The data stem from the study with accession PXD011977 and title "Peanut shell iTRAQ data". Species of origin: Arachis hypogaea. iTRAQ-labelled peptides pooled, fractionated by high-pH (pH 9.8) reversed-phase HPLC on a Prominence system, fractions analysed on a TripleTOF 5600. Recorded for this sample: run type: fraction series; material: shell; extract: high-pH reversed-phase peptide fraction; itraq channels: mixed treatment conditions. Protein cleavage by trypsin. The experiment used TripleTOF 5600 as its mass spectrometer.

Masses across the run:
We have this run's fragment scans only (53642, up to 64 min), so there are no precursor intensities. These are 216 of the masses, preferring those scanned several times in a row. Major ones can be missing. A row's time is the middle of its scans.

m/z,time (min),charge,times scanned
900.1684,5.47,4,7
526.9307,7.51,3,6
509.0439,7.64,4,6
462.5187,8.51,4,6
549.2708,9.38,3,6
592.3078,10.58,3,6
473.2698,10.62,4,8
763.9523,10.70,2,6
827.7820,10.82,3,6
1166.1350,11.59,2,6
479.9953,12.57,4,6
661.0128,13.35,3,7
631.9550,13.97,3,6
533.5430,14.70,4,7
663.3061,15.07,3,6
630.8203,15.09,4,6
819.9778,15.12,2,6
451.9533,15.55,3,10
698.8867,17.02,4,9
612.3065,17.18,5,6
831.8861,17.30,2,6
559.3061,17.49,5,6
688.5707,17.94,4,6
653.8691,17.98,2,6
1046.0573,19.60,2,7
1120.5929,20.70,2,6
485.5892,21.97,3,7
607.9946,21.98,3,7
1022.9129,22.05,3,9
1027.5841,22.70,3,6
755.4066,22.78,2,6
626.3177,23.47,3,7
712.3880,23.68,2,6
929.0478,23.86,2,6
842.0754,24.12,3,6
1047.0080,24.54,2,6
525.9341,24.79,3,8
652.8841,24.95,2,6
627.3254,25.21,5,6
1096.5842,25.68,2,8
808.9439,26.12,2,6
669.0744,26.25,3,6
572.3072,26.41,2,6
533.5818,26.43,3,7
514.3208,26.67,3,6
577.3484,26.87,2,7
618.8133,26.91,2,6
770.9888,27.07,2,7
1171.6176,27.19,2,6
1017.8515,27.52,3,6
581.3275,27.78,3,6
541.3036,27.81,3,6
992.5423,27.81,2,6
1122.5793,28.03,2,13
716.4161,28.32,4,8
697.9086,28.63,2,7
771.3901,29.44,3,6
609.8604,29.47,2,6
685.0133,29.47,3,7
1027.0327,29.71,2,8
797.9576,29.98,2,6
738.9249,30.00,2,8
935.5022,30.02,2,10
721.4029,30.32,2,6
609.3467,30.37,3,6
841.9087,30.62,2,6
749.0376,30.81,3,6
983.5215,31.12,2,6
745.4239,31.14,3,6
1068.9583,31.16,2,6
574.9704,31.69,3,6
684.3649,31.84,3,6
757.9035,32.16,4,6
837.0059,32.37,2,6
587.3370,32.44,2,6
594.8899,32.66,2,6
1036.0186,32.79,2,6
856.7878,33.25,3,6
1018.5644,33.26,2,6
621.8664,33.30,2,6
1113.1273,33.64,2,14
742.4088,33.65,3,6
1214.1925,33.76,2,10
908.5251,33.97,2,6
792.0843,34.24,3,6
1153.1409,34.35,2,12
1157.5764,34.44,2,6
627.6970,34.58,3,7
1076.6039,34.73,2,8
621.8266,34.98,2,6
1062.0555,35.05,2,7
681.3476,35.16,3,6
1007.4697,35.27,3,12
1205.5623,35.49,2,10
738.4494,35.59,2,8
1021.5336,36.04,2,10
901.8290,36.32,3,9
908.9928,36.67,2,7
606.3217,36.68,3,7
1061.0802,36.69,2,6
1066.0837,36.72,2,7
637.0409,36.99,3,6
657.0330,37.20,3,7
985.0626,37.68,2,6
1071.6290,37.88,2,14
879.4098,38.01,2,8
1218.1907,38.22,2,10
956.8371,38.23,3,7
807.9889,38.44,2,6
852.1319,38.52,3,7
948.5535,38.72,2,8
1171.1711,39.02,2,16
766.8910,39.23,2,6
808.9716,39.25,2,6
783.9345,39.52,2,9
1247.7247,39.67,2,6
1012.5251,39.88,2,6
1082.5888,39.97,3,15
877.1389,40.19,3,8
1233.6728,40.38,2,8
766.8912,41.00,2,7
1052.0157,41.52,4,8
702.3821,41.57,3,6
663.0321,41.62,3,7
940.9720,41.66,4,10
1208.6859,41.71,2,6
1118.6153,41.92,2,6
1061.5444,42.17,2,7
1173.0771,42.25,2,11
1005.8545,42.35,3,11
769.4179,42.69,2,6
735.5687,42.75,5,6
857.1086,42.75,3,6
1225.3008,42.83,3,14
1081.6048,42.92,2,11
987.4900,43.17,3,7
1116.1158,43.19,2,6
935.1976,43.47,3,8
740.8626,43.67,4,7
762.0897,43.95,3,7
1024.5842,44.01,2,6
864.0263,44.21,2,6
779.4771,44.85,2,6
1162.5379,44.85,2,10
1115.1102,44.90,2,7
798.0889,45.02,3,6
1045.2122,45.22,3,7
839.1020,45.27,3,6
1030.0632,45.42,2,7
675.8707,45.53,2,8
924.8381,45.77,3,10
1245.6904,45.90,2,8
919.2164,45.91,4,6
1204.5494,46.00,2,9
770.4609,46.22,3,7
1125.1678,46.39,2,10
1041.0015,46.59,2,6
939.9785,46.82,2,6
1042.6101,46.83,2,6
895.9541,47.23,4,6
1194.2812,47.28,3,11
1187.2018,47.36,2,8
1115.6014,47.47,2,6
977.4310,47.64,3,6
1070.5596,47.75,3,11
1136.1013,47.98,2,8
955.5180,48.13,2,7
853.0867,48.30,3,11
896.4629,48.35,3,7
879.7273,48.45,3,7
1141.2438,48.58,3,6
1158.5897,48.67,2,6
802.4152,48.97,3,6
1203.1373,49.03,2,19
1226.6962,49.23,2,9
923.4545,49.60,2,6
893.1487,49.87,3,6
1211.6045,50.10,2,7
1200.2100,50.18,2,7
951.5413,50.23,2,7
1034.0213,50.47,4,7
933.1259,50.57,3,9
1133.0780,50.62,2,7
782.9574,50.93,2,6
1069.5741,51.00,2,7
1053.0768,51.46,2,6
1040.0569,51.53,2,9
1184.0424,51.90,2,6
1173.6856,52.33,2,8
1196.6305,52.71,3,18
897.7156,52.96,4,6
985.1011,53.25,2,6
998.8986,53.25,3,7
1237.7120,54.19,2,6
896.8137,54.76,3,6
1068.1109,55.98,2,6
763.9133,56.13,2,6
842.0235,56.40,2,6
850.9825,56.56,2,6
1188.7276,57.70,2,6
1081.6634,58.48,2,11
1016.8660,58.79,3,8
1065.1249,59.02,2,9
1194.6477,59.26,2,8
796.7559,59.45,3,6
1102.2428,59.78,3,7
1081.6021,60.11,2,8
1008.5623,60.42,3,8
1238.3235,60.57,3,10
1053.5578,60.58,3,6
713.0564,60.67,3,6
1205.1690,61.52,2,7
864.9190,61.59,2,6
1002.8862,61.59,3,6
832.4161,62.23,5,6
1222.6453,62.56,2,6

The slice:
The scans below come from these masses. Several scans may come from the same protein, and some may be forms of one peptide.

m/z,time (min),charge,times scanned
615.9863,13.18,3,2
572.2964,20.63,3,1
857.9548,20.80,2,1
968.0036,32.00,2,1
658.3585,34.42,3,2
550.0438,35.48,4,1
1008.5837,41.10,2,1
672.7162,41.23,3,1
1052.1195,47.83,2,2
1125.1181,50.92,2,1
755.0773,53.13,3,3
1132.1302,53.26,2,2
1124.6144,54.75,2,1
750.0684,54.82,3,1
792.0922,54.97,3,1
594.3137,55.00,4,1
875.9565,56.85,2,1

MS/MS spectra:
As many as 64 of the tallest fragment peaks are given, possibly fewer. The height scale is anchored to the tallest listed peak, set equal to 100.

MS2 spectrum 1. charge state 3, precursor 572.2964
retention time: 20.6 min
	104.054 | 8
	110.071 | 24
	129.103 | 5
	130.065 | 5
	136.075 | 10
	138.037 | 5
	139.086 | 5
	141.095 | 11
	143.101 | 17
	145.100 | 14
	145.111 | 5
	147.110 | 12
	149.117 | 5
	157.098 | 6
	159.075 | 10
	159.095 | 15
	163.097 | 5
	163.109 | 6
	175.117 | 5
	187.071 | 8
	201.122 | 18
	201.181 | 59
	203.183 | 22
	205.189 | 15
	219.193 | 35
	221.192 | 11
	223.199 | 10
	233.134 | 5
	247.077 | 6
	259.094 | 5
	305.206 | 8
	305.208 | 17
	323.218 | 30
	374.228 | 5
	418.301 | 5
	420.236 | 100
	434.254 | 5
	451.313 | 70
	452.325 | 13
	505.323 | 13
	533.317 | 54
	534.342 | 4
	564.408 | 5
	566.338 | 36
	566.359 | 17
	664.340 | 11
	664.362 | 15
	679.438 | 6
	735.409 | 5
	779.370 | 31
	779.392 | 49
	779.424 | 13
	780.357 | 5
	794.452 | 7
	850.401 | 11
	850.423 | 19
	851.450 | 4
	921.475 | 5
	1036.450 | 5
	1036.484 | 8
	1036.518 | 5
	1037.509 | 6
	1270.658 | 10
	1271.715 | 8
Likeliest peptide: (itraq8)-DLMDAADIDK(itraq8)
Probability: 99%
From: non-specific serine/threonine protein kinase (Ahy_A03g012312, A0A445DT14)
Peaks accounted for: 104.054 imm(M); 305.208 whole tag; 420.236 b1; 451.313 y1; 505.323 a2; 533.317 b2; 566.338 y2; 664.362 b3; 679.438 y3; 779.392 b4; 794.452 y4; 850.423 b5; 921.475 b6; 1036.484 b7

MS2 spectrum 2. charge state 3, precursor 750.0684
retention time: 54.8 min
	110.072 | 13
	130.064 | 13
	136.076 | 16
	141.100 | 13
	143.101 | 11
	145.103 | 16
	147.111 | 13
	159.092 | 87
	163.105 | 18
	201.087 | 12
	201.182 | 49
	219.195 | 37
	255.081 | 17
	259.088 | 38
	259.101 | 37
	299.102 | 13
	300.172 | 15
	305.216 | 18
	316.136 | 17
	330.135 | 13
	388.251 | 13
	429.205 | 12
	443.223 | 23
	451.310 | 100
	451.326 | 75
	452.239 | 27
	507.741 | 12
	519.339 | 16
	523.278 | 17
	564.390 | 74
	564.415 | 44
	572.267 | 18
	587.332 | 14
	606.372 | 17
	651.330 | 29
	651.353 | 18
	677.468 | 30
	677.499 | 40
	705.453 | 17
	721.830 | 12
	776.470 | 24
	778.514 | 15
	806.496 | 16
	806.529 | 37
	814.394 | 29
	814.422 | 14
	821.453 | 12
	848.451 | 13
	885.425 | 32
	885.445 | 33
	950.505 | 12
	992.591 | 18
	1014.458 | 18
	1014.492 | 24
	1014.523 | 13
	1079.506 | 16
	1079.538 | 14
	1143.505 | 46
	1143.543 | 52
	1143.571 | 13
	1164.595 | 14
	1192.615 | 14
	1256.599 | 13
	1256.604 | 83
Likeliest peptide: (itraq8)-M(ox)AQYAEELWELLK(itraq8)
Probability: 99%
From: a variant or close relative of Ferredoxin--NADP reductase, chloroplastic (Ahy_A01g003976, A0A445EUV7)
Peaks accounted for: 136.076 imm(Y); 159.092 imm(W); 305.216 whole tag; 451.326 y1; 523.278 b2; 651.353 b3; 677.499 y3; 806.529 y4; 814.394 b4; 821.453 b5-64; 885.445 b5; 992.591 y5; 1014.492 b6; 1079.538 b7-64; 1143.543 b7; 1192.615 b8-64; 1256.604 b8

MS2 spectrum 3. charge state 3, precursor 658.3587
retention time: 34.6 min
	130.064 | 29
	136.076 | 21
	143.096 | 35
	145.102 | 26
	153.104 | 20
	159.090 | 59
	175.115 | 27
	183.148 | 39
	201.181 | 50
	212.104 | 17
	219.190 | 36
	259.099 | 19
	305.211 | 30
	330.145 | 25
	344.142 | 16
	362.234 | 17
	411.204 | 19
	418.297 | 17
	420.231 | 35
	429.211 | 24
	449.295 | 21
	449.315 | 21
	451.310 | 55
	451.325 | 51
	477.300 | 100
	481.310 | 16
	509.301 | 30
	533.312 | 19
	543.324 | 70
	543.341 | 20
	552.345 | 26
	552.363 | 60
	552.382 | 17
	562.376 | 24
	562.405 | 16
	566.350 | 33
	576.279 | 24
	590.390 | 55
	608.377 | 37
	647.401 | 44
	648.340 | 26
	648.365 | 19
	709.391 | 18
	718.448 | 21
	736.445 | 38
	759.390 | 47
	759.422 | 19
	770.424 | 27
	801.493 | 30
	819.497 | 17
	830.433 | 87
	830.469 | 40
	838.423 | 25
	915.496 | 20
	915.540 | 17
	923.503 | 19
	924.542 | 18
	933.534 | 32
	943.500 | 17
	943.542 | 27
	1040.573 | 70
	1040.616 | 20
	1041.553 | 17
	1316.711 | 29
Likeliest peptide: (itraq8)-GFVISDWQGIDK(itraq8)
Probability: 99%
From: Beta-glucosidase (Ahy_B04g069840, A0A444ZDQ2)
Peaks accounted for: 159.090 imm(W); 305.211 whole tag; 362.234 b1; 451.325 y1; 481.310 a2; 509.301 b2; 566.350 y2; 608.377 b3; 718.448 y4-18; 736.445 y4; 923.503 b6

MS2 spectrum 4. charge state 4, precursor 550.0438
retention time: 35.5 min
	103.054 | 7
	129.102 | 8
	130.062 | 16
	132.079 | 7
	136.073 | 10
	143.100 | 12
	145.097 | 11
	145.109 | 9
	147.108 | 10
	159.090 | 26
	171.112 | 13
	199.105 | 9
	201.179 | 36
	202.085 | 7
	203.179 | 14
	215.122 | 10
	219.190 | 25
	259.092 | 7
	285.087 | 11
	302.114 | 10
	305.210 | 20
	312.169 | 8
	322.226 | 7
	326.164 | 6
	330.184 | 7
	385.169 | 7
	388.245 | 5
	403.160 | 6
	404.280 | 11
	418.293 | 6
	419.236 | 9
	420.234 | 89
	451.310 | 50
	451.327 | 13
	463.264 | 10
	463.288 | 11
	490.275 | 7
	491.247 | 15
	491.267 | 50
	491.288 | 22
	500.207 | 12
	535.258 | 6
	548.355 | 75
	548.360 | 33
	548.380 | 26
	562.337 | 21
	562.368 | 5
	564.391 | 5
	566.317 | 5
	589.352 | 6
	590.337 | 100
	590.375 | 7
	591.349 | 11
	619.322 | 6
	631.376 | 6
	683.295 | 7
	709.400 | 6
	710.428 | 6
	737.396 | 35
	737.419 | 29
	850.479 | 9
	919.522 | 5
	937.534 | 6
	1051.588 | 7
Likeliest peptide: (itraq8)-DAVFLSGGPTWDVPK(itraq8)
Probability: 99%
From: Peroxidase (Ahy_Scaffold1g107154, A0A444WUN0)
Peaks accounted for: 159.090 imm(W); 403.160 TWD internal; 420.234 b1; 451.310 y1; 463.288 a2; 491.288 b2; 548.380 y2; 590.337 b3; 737.419 b4; 919.522 b6-18; 937.534 b6; 1051.588 b8

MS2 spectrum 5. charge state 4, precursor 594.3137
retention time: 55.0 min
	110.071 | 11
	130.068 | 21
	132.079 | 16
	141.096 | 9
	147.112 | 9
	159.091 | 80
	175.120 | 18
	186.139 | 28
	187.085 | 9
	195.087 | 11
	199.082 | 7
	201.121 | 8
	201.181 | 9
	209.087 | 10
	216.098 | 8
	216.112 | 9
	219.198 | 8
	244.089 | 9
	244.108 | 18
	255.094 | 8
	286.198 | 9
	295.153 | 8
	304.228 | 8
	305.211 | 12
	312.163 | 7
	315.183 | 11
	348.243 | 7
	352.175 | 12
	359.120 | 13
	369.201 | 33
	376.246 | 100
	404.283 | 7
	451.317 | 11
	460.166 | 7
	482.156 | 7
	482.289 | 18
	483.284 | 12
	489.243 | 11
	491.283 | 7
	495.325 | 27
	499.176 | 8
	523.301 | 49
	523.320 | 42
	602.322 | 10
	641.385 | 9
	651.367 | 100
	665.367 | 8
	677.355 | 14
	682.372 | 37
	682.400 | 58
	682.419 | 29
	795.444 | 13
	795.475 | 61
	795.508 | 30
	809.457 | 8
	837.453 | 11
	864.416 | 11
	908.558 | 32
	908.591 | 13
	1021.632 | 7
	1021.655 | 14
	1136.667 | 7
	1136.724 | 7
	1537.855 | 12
Likeliest peptide: (itraq8)-AFAGWGTNEDLIISILGHR
Probability: 99%
From: Annexin (Ahy_A07g035392, A0A445CDT0)
Peaks accounted for: 110.071 imm(H); 159.091 imm(W); 175.120 y1; 195.087 GH internal; 216.098 TN internal; 216.112 GW-28 internal; 244.108 GW internal; 295.153 y2-17; 305.211 whole tag; 352.175 y3-17; 359.120 NED internal; 369.201 y3; 376.246 b1; 460.166 TNED internal; 482.289 y4; 495.325 a2; 523.320 b2; 651.367 b4; 665.367 y6-17; 682.400 y6; 795.475 y7; 809.457 a5; 837.453 b5; 908.558 y8; 1021.655 y9; 1136.667 y10; 1537.855 y14

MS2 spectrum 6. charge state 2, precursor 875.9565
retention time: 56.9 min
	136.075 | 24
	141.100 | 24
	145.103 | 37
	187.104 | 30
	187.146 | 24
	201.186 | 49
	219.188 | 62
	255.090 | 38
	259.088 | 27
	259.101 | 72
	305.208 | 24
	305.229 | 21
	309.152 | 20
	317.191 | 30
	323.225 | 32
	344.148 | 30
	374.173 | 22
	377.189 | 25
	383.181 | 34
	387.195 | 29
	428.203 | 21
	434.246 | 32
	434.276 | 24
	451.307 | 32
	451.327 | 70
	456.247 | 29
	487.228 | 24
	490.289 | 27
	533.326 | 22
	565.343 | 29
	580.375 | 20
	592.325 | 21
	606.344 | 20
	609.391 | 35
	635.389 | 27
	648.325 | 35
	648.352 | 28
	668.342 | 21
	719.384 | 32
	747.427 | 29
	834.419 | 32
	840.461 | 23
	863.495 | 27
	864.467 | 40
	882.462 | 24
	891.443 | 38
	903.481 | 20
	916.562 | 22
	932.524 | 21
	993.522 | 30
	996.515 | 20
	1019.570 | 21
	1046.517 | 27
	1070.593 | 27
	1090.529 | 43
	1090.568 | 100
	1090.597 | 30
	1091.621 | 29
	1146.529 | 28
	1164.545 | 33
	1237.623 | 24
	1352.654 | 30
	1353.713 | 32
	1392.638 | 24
Likeliest peptide: unknown

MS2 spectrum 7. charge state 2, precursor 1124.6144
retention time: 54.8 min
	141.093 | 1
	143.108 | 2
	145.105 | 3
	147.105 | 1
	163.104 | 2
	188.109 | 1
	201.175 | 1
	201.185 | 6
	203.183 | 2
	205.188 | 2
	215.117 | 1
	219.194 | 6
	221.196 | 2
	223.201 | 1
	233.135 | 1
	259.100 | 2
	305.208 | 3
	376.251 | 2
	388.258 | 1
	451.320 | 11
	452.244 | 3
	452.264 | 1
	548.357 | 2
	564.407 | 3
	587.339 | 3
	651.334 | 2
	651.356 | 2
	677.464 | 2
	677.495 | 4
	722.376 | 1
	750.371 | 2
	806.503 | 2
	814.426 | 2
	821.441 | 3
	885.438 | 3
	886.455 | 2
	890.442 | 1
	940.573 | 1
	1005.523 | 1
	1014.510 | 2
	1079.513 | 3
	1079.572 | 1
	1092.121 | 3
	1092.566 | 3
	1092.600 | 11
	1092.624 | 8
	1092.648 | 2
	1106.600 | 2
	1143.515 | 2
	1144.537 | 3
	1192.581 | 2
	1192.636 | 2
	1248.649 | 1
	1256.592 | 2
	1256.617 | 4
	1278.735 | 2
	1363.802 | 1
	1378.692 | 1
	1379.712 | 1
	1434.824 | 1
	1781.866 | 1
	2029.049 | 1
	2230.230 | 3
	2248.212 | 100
The same neutral mass as scan 2, in a different charge state and at about the same time. The peaks in common include scan 2's b5, b8, y1 and y3.
Likeliest peptide: (itraq8)-M(ox)AQYAEELWELLK(itraq8)
Probability: 90%
From: a variant or close relative of Ferredoxin--NADP reductase, chloroplastic (Ahy_A01g003976, A0A445EUV7)
Peaks accounted for: 451.320 y1; 452.244 b1; 564.407 y2; 651.334 b3; 677.495 y3; 885.438 b5; 1143.515 b7; 1256.617 b8; 1363.802 y8; 1378.692 b9-64; 1434.824 y9; 2248.212 precursor

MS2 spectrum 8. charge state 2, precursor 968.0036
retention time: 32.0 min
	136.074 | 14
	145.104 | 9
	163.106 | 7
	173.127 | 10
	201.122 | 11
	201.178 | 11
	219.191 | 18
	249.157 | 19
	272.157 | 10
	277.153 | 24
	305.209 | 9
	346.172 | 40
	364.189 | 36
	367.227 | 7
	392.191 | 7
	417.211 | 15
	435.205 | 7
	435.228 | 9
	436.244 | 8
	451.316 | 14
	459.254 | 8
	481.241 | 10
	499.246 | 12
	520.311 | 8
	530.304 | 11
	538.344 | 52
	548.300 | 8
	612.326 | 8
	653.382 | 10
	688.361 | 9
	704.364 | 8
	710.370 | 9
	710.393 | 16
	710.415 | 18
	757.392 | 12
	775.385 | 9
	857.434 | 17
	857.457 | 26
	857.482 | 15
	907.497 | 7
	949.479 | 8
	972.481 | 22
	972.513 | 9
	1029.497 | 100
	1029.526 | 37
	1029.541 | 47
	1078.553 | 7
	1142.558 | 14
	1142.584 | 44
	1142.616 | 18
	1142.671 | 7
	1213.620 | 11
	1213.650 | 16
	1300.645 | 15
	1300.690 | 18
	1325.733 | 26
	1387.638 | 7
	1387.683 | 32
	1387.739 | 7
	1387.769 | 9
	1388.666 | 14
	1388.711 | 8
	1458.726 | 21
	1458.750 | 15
Likeliest peptide: LYSIASSALGDFGDSK(itraq8)
Probability: 99%
From: Ferredoxin--NADP reductase, chloroplastic (Ahy_A01g003976, A0A445EUV7)
Peaks accounted for: 136.074 imm(Y); 173.127 SI-28 internal; 201.122 SI internal; 249.157 a2; 272.157 SIA internal; 277.153 b2; 305.209 whole tag; 346.172 b3-18; 364.189 b3; 451.316 y1; 459.254 b4-18; 520.311 a5; 530.304 b5-18; 538.344 y2; 548.300 b5; 653.382 y3; 704.364 b7-18; 710.393 y4; 775.385 b8-18; 857.457 y5; 972.481 y6; 1029.526 y7; 1078.553 b11; 1142.584 y8; 1213.650 y9; 1300.690 y10; 1387.683 y11; 1458.726 y12

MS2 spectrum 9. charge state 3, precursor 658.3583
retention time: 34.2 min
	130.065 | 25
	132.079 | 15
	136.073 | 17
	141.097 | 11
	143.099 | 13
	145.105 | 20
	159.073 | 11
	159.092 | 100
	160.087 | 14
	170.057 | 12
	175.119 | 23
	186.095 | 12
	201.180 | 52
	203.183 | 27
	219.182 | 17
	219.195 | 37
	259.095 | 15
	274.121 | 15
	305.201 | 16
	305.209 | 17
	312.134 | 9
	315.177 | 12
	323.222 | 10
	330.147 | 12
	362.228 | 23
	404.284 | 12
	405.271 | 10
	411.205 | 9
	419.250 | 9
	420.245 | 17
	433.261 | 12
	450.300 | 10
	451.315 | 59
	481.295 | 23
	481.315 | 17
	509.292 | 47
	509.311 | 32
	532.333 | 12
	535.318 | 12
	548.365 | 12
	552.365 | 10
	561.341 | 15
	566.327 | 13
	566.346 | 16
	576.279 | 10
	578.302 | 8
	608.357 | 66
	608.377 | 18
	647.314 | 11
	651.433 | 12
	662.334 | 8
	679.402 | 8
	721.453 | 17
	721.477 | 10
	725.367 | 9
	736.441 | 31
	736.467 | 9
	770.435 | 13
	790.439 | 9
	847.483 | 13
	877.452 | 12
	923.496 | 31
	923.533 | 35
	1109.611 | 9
Same precursor as scan 3 and at about the same time. The peaks in common include scan 3's b1, b2, b3, b6, y1, y2 and y4.
Likeliest peptide: (itraq8)-GFVISDWQGIDK(itraq8)
Probability: 99%
From: Beta-glucosidase (Ahy_B04g069840, A0A444ZDQ2)
Peaks accounted for: 159.092 imm(W); 305.209 whole tag; 362.228 b1; 451.315 y1; 481.315 a2; 509.311 b2; 566.346 y2; 608.377 b3; 721.453 b4; 736.441 y4; 847.483 y5-17; 923.496 b6; 1109.611 b7

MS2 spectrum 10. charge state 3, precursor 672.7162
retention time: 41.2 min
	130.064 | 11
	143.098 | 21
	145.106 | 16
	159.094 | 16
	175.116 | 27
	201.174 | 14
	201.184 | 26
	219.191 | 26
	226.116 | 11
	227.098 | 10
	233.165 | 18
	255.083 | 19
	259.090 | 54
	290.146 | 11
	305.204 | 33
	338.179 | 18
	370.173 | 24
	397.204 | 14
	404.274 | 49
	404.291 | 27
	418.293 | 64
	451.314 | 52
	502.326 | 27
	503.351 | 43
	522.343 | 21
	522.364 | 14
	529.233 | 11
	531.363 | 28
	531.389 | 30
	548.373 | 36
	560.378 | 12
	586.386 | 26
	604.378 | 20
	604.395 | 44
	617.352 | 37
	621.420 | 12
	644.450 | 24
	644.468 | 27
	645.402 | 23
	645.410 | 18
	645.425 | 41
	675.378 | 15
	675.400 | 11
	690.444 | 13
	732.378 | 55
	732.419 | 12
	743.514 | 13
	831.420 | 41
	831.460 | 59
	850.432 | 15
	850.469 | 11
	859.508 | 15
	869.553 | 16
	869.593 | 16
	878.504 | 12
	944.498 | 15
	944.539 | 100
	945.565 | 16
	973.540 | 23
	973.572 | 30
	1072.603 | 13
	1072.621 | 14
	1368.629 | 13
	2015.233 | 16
Likeliest peptide: (itraq8)-VVTPTGNVLVDDLTLR
Probability: 99%
From: ABC transporter D family member (Ahy_B10g101985, A0A444X104)
Peaks accounted for: 175.116 y1; 404.274 b1; 502.326 y4; 503.351 b2; 586.386 b3-18; 604.395 b3; 617.352 y5; 732.378 y6; 831.460 y7; 859.508 b6; 944.539 y8; 973.572 b7; 1072.621 b8

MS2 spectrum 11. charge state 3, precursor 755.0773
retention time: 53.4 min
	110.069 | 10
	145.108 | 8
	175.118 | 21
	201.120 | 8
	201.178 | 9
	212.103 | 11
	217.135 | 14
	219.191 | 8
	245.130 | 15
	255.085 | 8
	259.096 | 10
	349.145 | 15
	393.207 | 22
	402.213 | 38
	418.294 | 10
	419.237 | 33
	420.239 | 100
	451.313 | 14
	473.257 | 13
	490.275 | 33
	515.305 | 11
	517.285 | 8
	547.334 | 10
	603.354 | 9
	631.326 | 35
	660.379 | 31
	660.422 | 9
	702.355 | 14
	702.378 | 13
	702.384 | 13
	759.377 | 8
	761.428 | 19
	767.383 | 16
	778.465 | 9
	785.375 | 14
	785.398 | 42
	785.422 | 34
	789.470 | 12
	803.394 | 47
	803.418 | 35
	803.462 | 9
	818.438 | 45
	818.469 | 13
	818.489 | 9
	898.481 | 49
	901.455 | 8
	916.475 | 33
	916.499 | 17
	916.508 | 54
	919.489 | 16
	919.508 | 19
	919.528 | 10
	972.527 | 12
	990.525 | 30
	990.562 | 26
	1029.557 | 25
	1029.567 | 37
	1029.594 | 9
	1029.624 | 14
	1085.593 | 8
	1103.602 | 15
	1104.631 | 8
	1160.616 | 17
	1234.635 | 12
Likeliest peptide: (itraq8)-DPNATIIMLATGTGIAPFR
Probability: 99%
From: a variant or close relative of Ferredoxin--NADP reductase, chloroplastic (Ahy_A01g003976, A0A445EUV7)
Peaks accounted for: 175.118 y1; 212.103 PN internal; 217.135 IM-28 internal; 245.130 IM internal; 402.213 y3-17; 419.237 y3; 420.239 b1; 473.257 y4-17; 490.275 y4; 517.285 b2; 603.354 y5; 631.326 b3; 660.379 y6; 702.378 b4; 761.428 y7; 785.398 b5-18; 803.418 b5; 818.438 y8; 898.481 b6-18; 916.508 b6; 919.508 y9; 972.527 y10-18; 990.525 y10; 1029.594 b7; 1085.593 y11-18; 1103.602 y11; 1160.616 b8; 1234.635 y12

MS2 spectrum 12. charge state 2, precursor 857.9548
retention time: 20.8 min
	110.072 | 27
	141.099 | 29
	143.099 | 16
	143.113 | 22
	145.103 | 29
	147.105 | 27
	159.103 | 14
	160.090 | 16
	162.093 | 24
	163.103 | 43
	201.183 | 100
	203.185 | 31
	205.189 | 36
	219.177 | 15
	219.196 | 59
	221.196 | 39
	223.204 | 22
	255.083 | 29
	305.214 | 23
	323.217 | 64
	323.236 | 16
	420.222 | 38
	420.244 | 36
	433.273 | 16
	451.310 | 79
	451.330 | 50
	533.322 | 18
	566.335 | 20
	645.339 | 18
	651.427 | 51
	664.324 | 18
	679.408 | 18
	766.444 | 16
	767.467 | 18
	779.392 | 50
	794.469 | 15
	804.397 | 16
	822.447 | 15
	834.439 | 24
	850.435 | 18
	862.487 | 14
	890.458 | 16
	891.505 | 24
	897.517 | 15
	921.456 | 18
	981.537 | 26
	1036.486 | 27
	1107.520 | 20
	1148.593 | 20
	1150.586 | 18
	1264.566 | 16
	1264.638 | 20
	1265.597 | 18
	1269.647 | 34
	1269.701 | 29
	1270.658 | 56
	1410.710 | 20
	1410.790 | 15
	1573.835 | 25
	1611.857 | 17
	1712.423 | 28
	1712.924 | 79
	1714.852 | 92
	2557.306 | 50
The same neutral mass as scan 1, at another charge and at about the same time. Shared peaks include scan 1's b2, b4, b5, b6, b7, y1, y2 and y4.
Likeliest peptide: (itraq8)-DLMDAADIDK(itraq8)
Probability: 90%
From: non-specific serine/threonine protein kinase (Ahy_A03g012312, A0A445DT14)
Peaks accounted for: 305.214 whole tag; 420.244 b1; 451.310 y1; 533.322 b2; 566.335 y2; 779.392 b4; 794.469 y4; 850.435 b5; 921.456 b6; 1036.486 b7

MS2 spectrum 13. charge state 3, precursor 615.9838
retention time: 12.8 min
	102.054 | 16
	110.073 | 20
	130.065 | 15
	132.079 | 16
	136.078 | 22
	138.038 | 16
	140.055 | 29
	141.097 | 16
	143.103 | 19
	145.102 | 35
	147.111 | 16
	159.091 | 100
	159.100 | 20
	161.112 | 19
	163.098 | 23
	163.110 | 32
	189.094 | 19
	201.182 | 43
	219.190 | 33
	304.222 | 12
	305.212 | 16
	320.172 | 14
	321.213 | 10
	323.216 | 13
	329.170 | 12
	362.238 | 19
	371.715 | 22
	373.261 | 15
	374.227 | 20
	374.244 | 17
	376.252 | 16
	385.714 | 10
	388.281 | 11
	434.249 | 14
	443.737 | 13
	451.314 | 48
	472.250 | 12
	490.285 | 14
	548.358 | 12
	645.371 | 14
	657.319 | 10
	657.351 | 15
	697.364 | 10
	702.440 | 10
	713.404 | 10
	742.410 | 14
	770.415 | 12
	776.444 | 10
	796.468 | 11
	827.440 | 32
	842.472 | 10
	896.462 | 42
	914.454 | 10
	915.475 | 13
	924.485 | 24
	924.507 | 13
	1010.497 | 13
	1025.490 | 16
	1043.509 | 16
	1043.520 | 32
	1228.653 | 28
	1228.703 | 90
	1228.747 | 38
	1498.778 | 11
Likeliest peptide: unidentified

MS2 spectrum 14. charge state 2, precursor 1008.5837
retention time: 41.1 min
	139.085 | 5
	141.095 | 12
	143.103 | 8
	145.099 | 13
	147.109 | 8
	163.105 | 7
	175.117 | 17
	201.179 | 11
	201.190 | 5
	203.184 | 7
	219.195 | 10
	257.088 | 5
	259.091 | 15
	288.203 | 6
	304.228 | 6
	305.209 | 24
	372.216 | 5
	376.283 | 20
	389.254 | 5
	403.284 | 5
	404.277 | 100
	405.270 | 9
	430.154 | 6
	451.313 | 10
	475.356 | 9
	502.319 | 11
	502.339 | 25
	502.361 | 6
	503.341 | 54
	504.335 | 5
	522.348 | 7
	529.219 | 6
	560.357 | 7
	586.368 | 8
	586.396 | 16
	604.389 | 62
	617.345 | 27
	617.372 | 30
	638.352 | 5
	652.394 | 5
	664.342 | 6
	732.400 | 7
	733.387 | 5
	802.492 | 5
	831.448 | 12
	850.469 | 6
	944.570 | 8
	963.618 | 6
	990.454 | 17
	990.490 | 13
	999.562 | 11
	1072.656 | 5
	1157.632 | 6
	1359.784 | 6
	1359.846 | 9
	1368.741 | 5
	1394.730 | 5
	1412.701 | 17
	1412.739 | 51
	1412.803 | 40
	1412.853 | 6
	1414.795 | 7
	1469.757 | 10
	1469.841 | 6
Same neutral mass as scan 10, at another charge and at about the same time. Recurring here: scan 10's b1, b2, b3, y1, y4 and y7.
Likeliest peptide: (itraq8)-VVTPTGNVLVDDLTLR
Probability: 99%
From: ABC transporter D family member (Ahy_B10g101985, A0A444X104)
Peaks accounted for: 175.117 y1; 288.203 y2; 305.209 whole tag; 372.216 y3-17; 376.283 a1; 389.254 y3; 404.277 b1; 475.356 a2; 502.339 y4; 503.341 b2; 586.396 b3-18; 604.389 b3; 617.372 y5; 732.400 y6; 802.492 b5; 831.448 y7; 999.562 precursor-18^2; 1157.632 y10; 1394.730 y13-18; 1412.739 y13

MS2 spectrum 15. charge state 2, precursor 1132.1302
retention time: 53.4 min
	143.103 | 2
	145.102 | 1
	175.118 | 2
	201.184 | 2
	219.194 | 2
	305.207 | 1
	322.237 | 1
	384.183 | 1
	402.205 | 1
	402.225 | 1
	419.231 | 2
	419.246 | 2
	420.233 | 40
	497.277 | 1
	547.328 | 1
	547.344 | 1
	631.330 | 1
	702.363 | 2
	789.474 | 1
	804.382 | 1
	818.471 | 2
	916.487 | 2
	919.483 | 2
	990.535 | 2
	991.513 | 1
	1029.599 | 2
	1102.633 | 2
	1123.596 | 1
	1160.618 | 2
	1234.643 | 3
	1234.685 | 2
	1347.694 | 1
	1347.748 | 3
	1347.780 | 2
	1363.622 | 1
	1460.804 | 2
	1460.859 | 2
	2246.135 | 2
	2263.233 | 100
The same neutral mass as scan 11, in a different charge state and at about the same time. Shared peaks include that scan's b4, b6, b7, b8, y1, y3, y10 and y12.
Likeliest peptide: (itraq8)-DPNATIIMLATGTGIAPFR
Probability: 99%
From: a variant or close relative of Ferredoxin--NADP reductase, chloroplastic (Ahy_A01g003976, A0A445EUV7)
Peaks accounted for: 175.118 y1; 384.183 PNAT internal; 402.205 y3-17; 419.246 y3; 420.233 b1; 631.330 b3; 702.363 b4; 916.487 b6; 919.483 y9; 990.535 y10; 1029.599 b7; 1123.596 precursor-17^2; 1160.618 b8; 1234.643 y12; 1347.748 y13; 1460.804 y14; 2263.233 precursor

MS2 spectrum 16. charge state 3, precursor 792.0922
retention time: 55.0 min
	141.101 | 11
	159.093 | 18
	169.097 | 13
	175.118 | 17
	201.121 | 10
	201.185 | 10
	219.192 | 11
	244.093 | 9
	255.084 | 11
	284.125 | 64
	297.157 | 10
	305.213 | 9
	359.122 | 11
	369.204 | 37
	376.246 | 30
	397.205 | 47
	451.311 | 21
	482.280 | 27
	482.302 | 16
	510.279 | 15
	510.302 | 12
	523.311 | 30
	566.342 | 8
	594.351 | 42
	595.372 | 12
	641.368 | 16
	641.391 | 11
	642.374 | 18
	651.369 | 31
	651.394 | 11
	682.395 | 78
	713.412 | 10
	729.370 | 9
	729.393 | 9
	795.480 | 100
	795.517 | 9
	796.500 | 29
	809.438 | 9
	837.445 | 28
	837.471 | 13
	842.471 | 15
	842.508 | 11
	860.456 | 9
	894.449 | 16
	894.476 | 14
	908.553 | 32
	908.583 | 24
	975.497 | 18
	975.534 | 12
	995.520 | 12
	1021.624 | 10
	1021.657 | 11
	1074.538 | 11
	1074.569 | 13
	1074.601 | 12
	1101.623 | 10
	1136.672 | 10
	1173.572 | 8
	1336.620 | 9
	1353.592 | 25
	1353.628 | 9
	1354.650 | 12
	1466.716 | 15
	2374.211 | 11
The same neutral mass as scan 5, at another charge and at about the same time. The peaks in common include scan 5's y1, y3, y4, y6, y7, y8, y9 and y10.
Likeliest peptide: (itraq8)-AFAGWGTNEDLIISILGHR
Probability: 99%
From: Annexin (Ahy_A07g035392, A0A445CDT0)
Peaks accounted for: 159.093 imm(W); 175.118 y1; 201.121 IS internal; 244.093 NE internal; 305.213 whole tag; 369.204 y3; 376.246 b1; 482.280 y4; 523.311 b2; 594.351 b3; 595.372 y5; 651.369 b4; 682.395 y6; 795.480 y7; 837.445 b5; 894.476 b6; 908.553 y8; 995.520 b7; 1021.657 y9; 1136.672 y10; 1336.620 b10-17; 1353.628 b10; 1466.716 b11

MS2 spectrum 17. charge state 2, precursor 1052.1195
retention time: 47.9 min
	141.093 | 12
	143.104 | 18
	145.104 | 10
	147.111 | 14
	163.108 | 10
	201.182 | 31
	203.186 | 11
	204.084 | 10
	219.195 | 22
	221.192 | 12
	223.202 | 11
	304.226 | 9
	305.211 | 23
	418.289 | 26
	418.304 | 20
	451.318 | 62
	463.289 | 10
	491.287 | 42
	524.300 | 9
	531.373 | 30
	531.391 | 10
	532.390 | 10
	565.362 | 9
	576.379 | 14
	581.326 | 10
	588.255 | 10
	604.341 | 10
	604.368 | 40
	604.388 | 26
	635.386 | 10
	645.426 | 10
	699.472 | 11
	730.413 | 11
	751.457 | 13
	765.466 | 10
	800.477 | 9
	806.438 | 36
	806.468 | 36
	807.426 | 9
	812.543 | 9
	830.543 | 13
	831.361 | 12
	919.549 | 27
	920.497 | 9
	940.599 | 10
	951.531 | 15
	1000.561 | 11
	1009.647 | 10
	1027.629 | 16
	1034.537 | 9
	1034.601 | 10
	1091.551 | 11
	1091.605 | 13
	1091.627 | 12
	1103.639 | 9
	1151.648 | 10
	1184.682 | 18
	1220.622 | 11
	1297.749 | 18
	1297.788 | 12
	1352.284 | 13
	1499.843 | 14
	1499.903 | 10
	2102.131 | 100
Likeliest peptide: (itraq8)-WLPVAELALPEEK(itraq8)
Probability: 99%
From: Protein SEH1 (Ahy_A05g024699, A0A445D6T4)
Peaks accounted for: 305.211 whole tag; 451.318 y1; 463.289 a1; 491.287 b1; 576.379 a2; 581.326 PVAELA internal; 604.368 b2; 800.477 b4; 806.468 y4; 919.549 y5; 1000.561 b6; 1103.639 y7; 1184.682 b8; 1297.788 b9; 1499.843 y11

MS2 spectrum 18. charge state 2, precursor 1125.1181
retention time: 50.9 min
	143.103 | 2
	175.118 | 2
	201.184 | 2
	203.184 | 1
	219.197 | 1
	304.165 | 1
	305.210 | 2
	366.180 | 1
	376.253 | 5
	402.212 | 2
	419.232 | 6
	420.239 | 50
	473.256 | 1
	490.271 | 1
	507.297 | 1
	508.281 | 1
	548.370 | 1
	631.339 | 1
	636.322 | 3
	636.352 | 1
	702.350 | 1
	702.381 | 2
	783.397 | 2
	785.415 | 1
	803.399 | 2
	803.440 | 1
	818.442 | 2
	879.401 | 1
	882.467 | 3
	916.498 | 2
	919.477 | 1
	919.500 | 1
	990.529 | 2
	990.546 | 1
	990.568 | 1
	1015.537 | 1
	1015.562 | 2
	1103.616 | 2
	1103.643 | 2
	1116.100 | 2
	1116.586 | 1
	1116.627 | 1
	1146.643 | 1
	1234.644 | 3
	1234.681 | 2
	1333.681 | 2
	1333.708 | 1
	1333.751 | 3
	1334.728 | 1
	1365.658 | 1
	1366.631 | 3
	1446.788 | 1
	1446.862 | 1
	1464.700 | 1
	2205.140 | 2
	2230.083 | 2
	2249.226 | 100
Likeliest peptide: (itraq8)-DPNATIVMLATGTGIAPFR
Probability: 99%
From: Ferredoxin--NADP reductase, chloroplastic (Ahy_A01g003976, A0A445EUV7)
Peaks accounted for: 175.118 y1; 305.210 whole tag; 402.212 y3-17; 419.232 y3; 420.239 b1; 473.256 y4-17; 490.271 y4; 631.339 b3; 702.381 b4; 785.415 b5-18; 803.399 b5; 818.442 y8; 916.498 b6; 919.500 y9; 990.529 y10; 1015.562 b7; 1103.616 y11; 1116.100 precursor-18^2; 1116.586 precursor-17^2; 1234.644 y12; 1333.751 y13; 1446.788 y14

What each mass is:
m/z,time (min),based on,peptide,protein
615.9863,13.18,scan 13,no label,-
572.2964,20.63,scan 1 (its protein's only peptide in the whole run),(itraq8)-DLMDAADIDK(itraq8),non-specific serine/threonine protein kinase (A0A445DT14) (rests on one peptide)
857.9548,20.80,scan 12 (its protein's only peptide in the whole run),(itraq8)-DLMDAADIDK(itraq8),non-specific serine/threonine protein kinase (A0A445DT14) (rests on one peptide)
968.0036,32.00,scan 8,LYSIASSALGDFGDSK(itraq8),"Ferredoxin--NADP reductase, chloroplastic (A0A445EUV7)"
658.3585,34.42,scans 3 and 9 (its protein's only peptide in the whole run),(itraq8)-GFVISDWQGIDK(itraq8),Beta-glucosidase (A0A444ZDQ2) (rests on one peptide)
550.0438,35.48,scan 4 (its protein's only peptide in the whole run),(itraq8)-DAVFLSGGPTWDVPK(itraq8),Peroxidase (A0A444WUN0) (rests on one peptide)
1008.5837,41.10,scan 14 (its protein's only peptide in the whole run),(itraq8)-VVTPTGNVLVDDLTLR,ABC transporter D family member (A0A444X104) (rests on one peptide)
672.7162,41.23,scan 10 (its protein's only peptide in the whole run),(itraq8)-VVTPTGNVLVDDLTLR,ABC transporter D family member (A0A444X104) (rests on one peptide)
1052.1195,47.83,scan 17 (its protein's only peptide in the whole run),(itraq8)-WLPVAELALPEEK(itraq8),Protein SEH1 (A0A445D6T4) (rests on one peptide)
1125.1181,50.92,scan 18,(itraq8)-DPNATIVMLATGTGIAPFR,"Ferredoxin--NADP reductase, chloroplastic (A0A445EUV7)"
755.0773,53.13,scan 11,(itraq8)-DPNATIIMLATGTGIAPFR,"a variant or close relative of Ferredoxin--NADP reductase, chloroplastic (A0A445EUV7)"
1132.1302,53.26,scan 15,(itraq8)-DPNATIIMLATGTGIAPFR,"a variant or close relative of Ferredoxin--NADP reductase, chloroplastic (A0A445EUV7)"
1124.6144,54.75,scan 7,(itraq8)-M(ox)AQYAEELWELLK(itraq8),"a variant or close relative of Ferredoxin--NADP reductase, chloroplastic (A0A445EUV7)"
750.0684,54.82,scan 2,(itraq8)-M(ox)AQYAEELWELLK(itraq8),"a variant or close relative of Ferredoxin--NADP reductase, chloroplastic (A0A445EUV7)"
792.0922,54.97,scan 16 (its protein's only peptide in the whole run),(itraq8)-AFAGWGTNEDLIISILGHR,Annexin (A0A445CDT0) (rests on one peptide)
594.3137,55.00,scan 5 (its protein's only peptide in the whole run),(itraq8)-AFAGWGTNEDLIISILGHR,Annexin (A0A445CDT0) (rests on one peptide)
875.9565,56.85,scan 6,no label,-

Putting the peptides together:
- Scans 2, 7, 8, 11, 15 and 18: 4 peptides of Ferredoxin--NADP reductase, chloroplastic (Ahy_A01g003976, A0A445EUV7) or of its close relatives.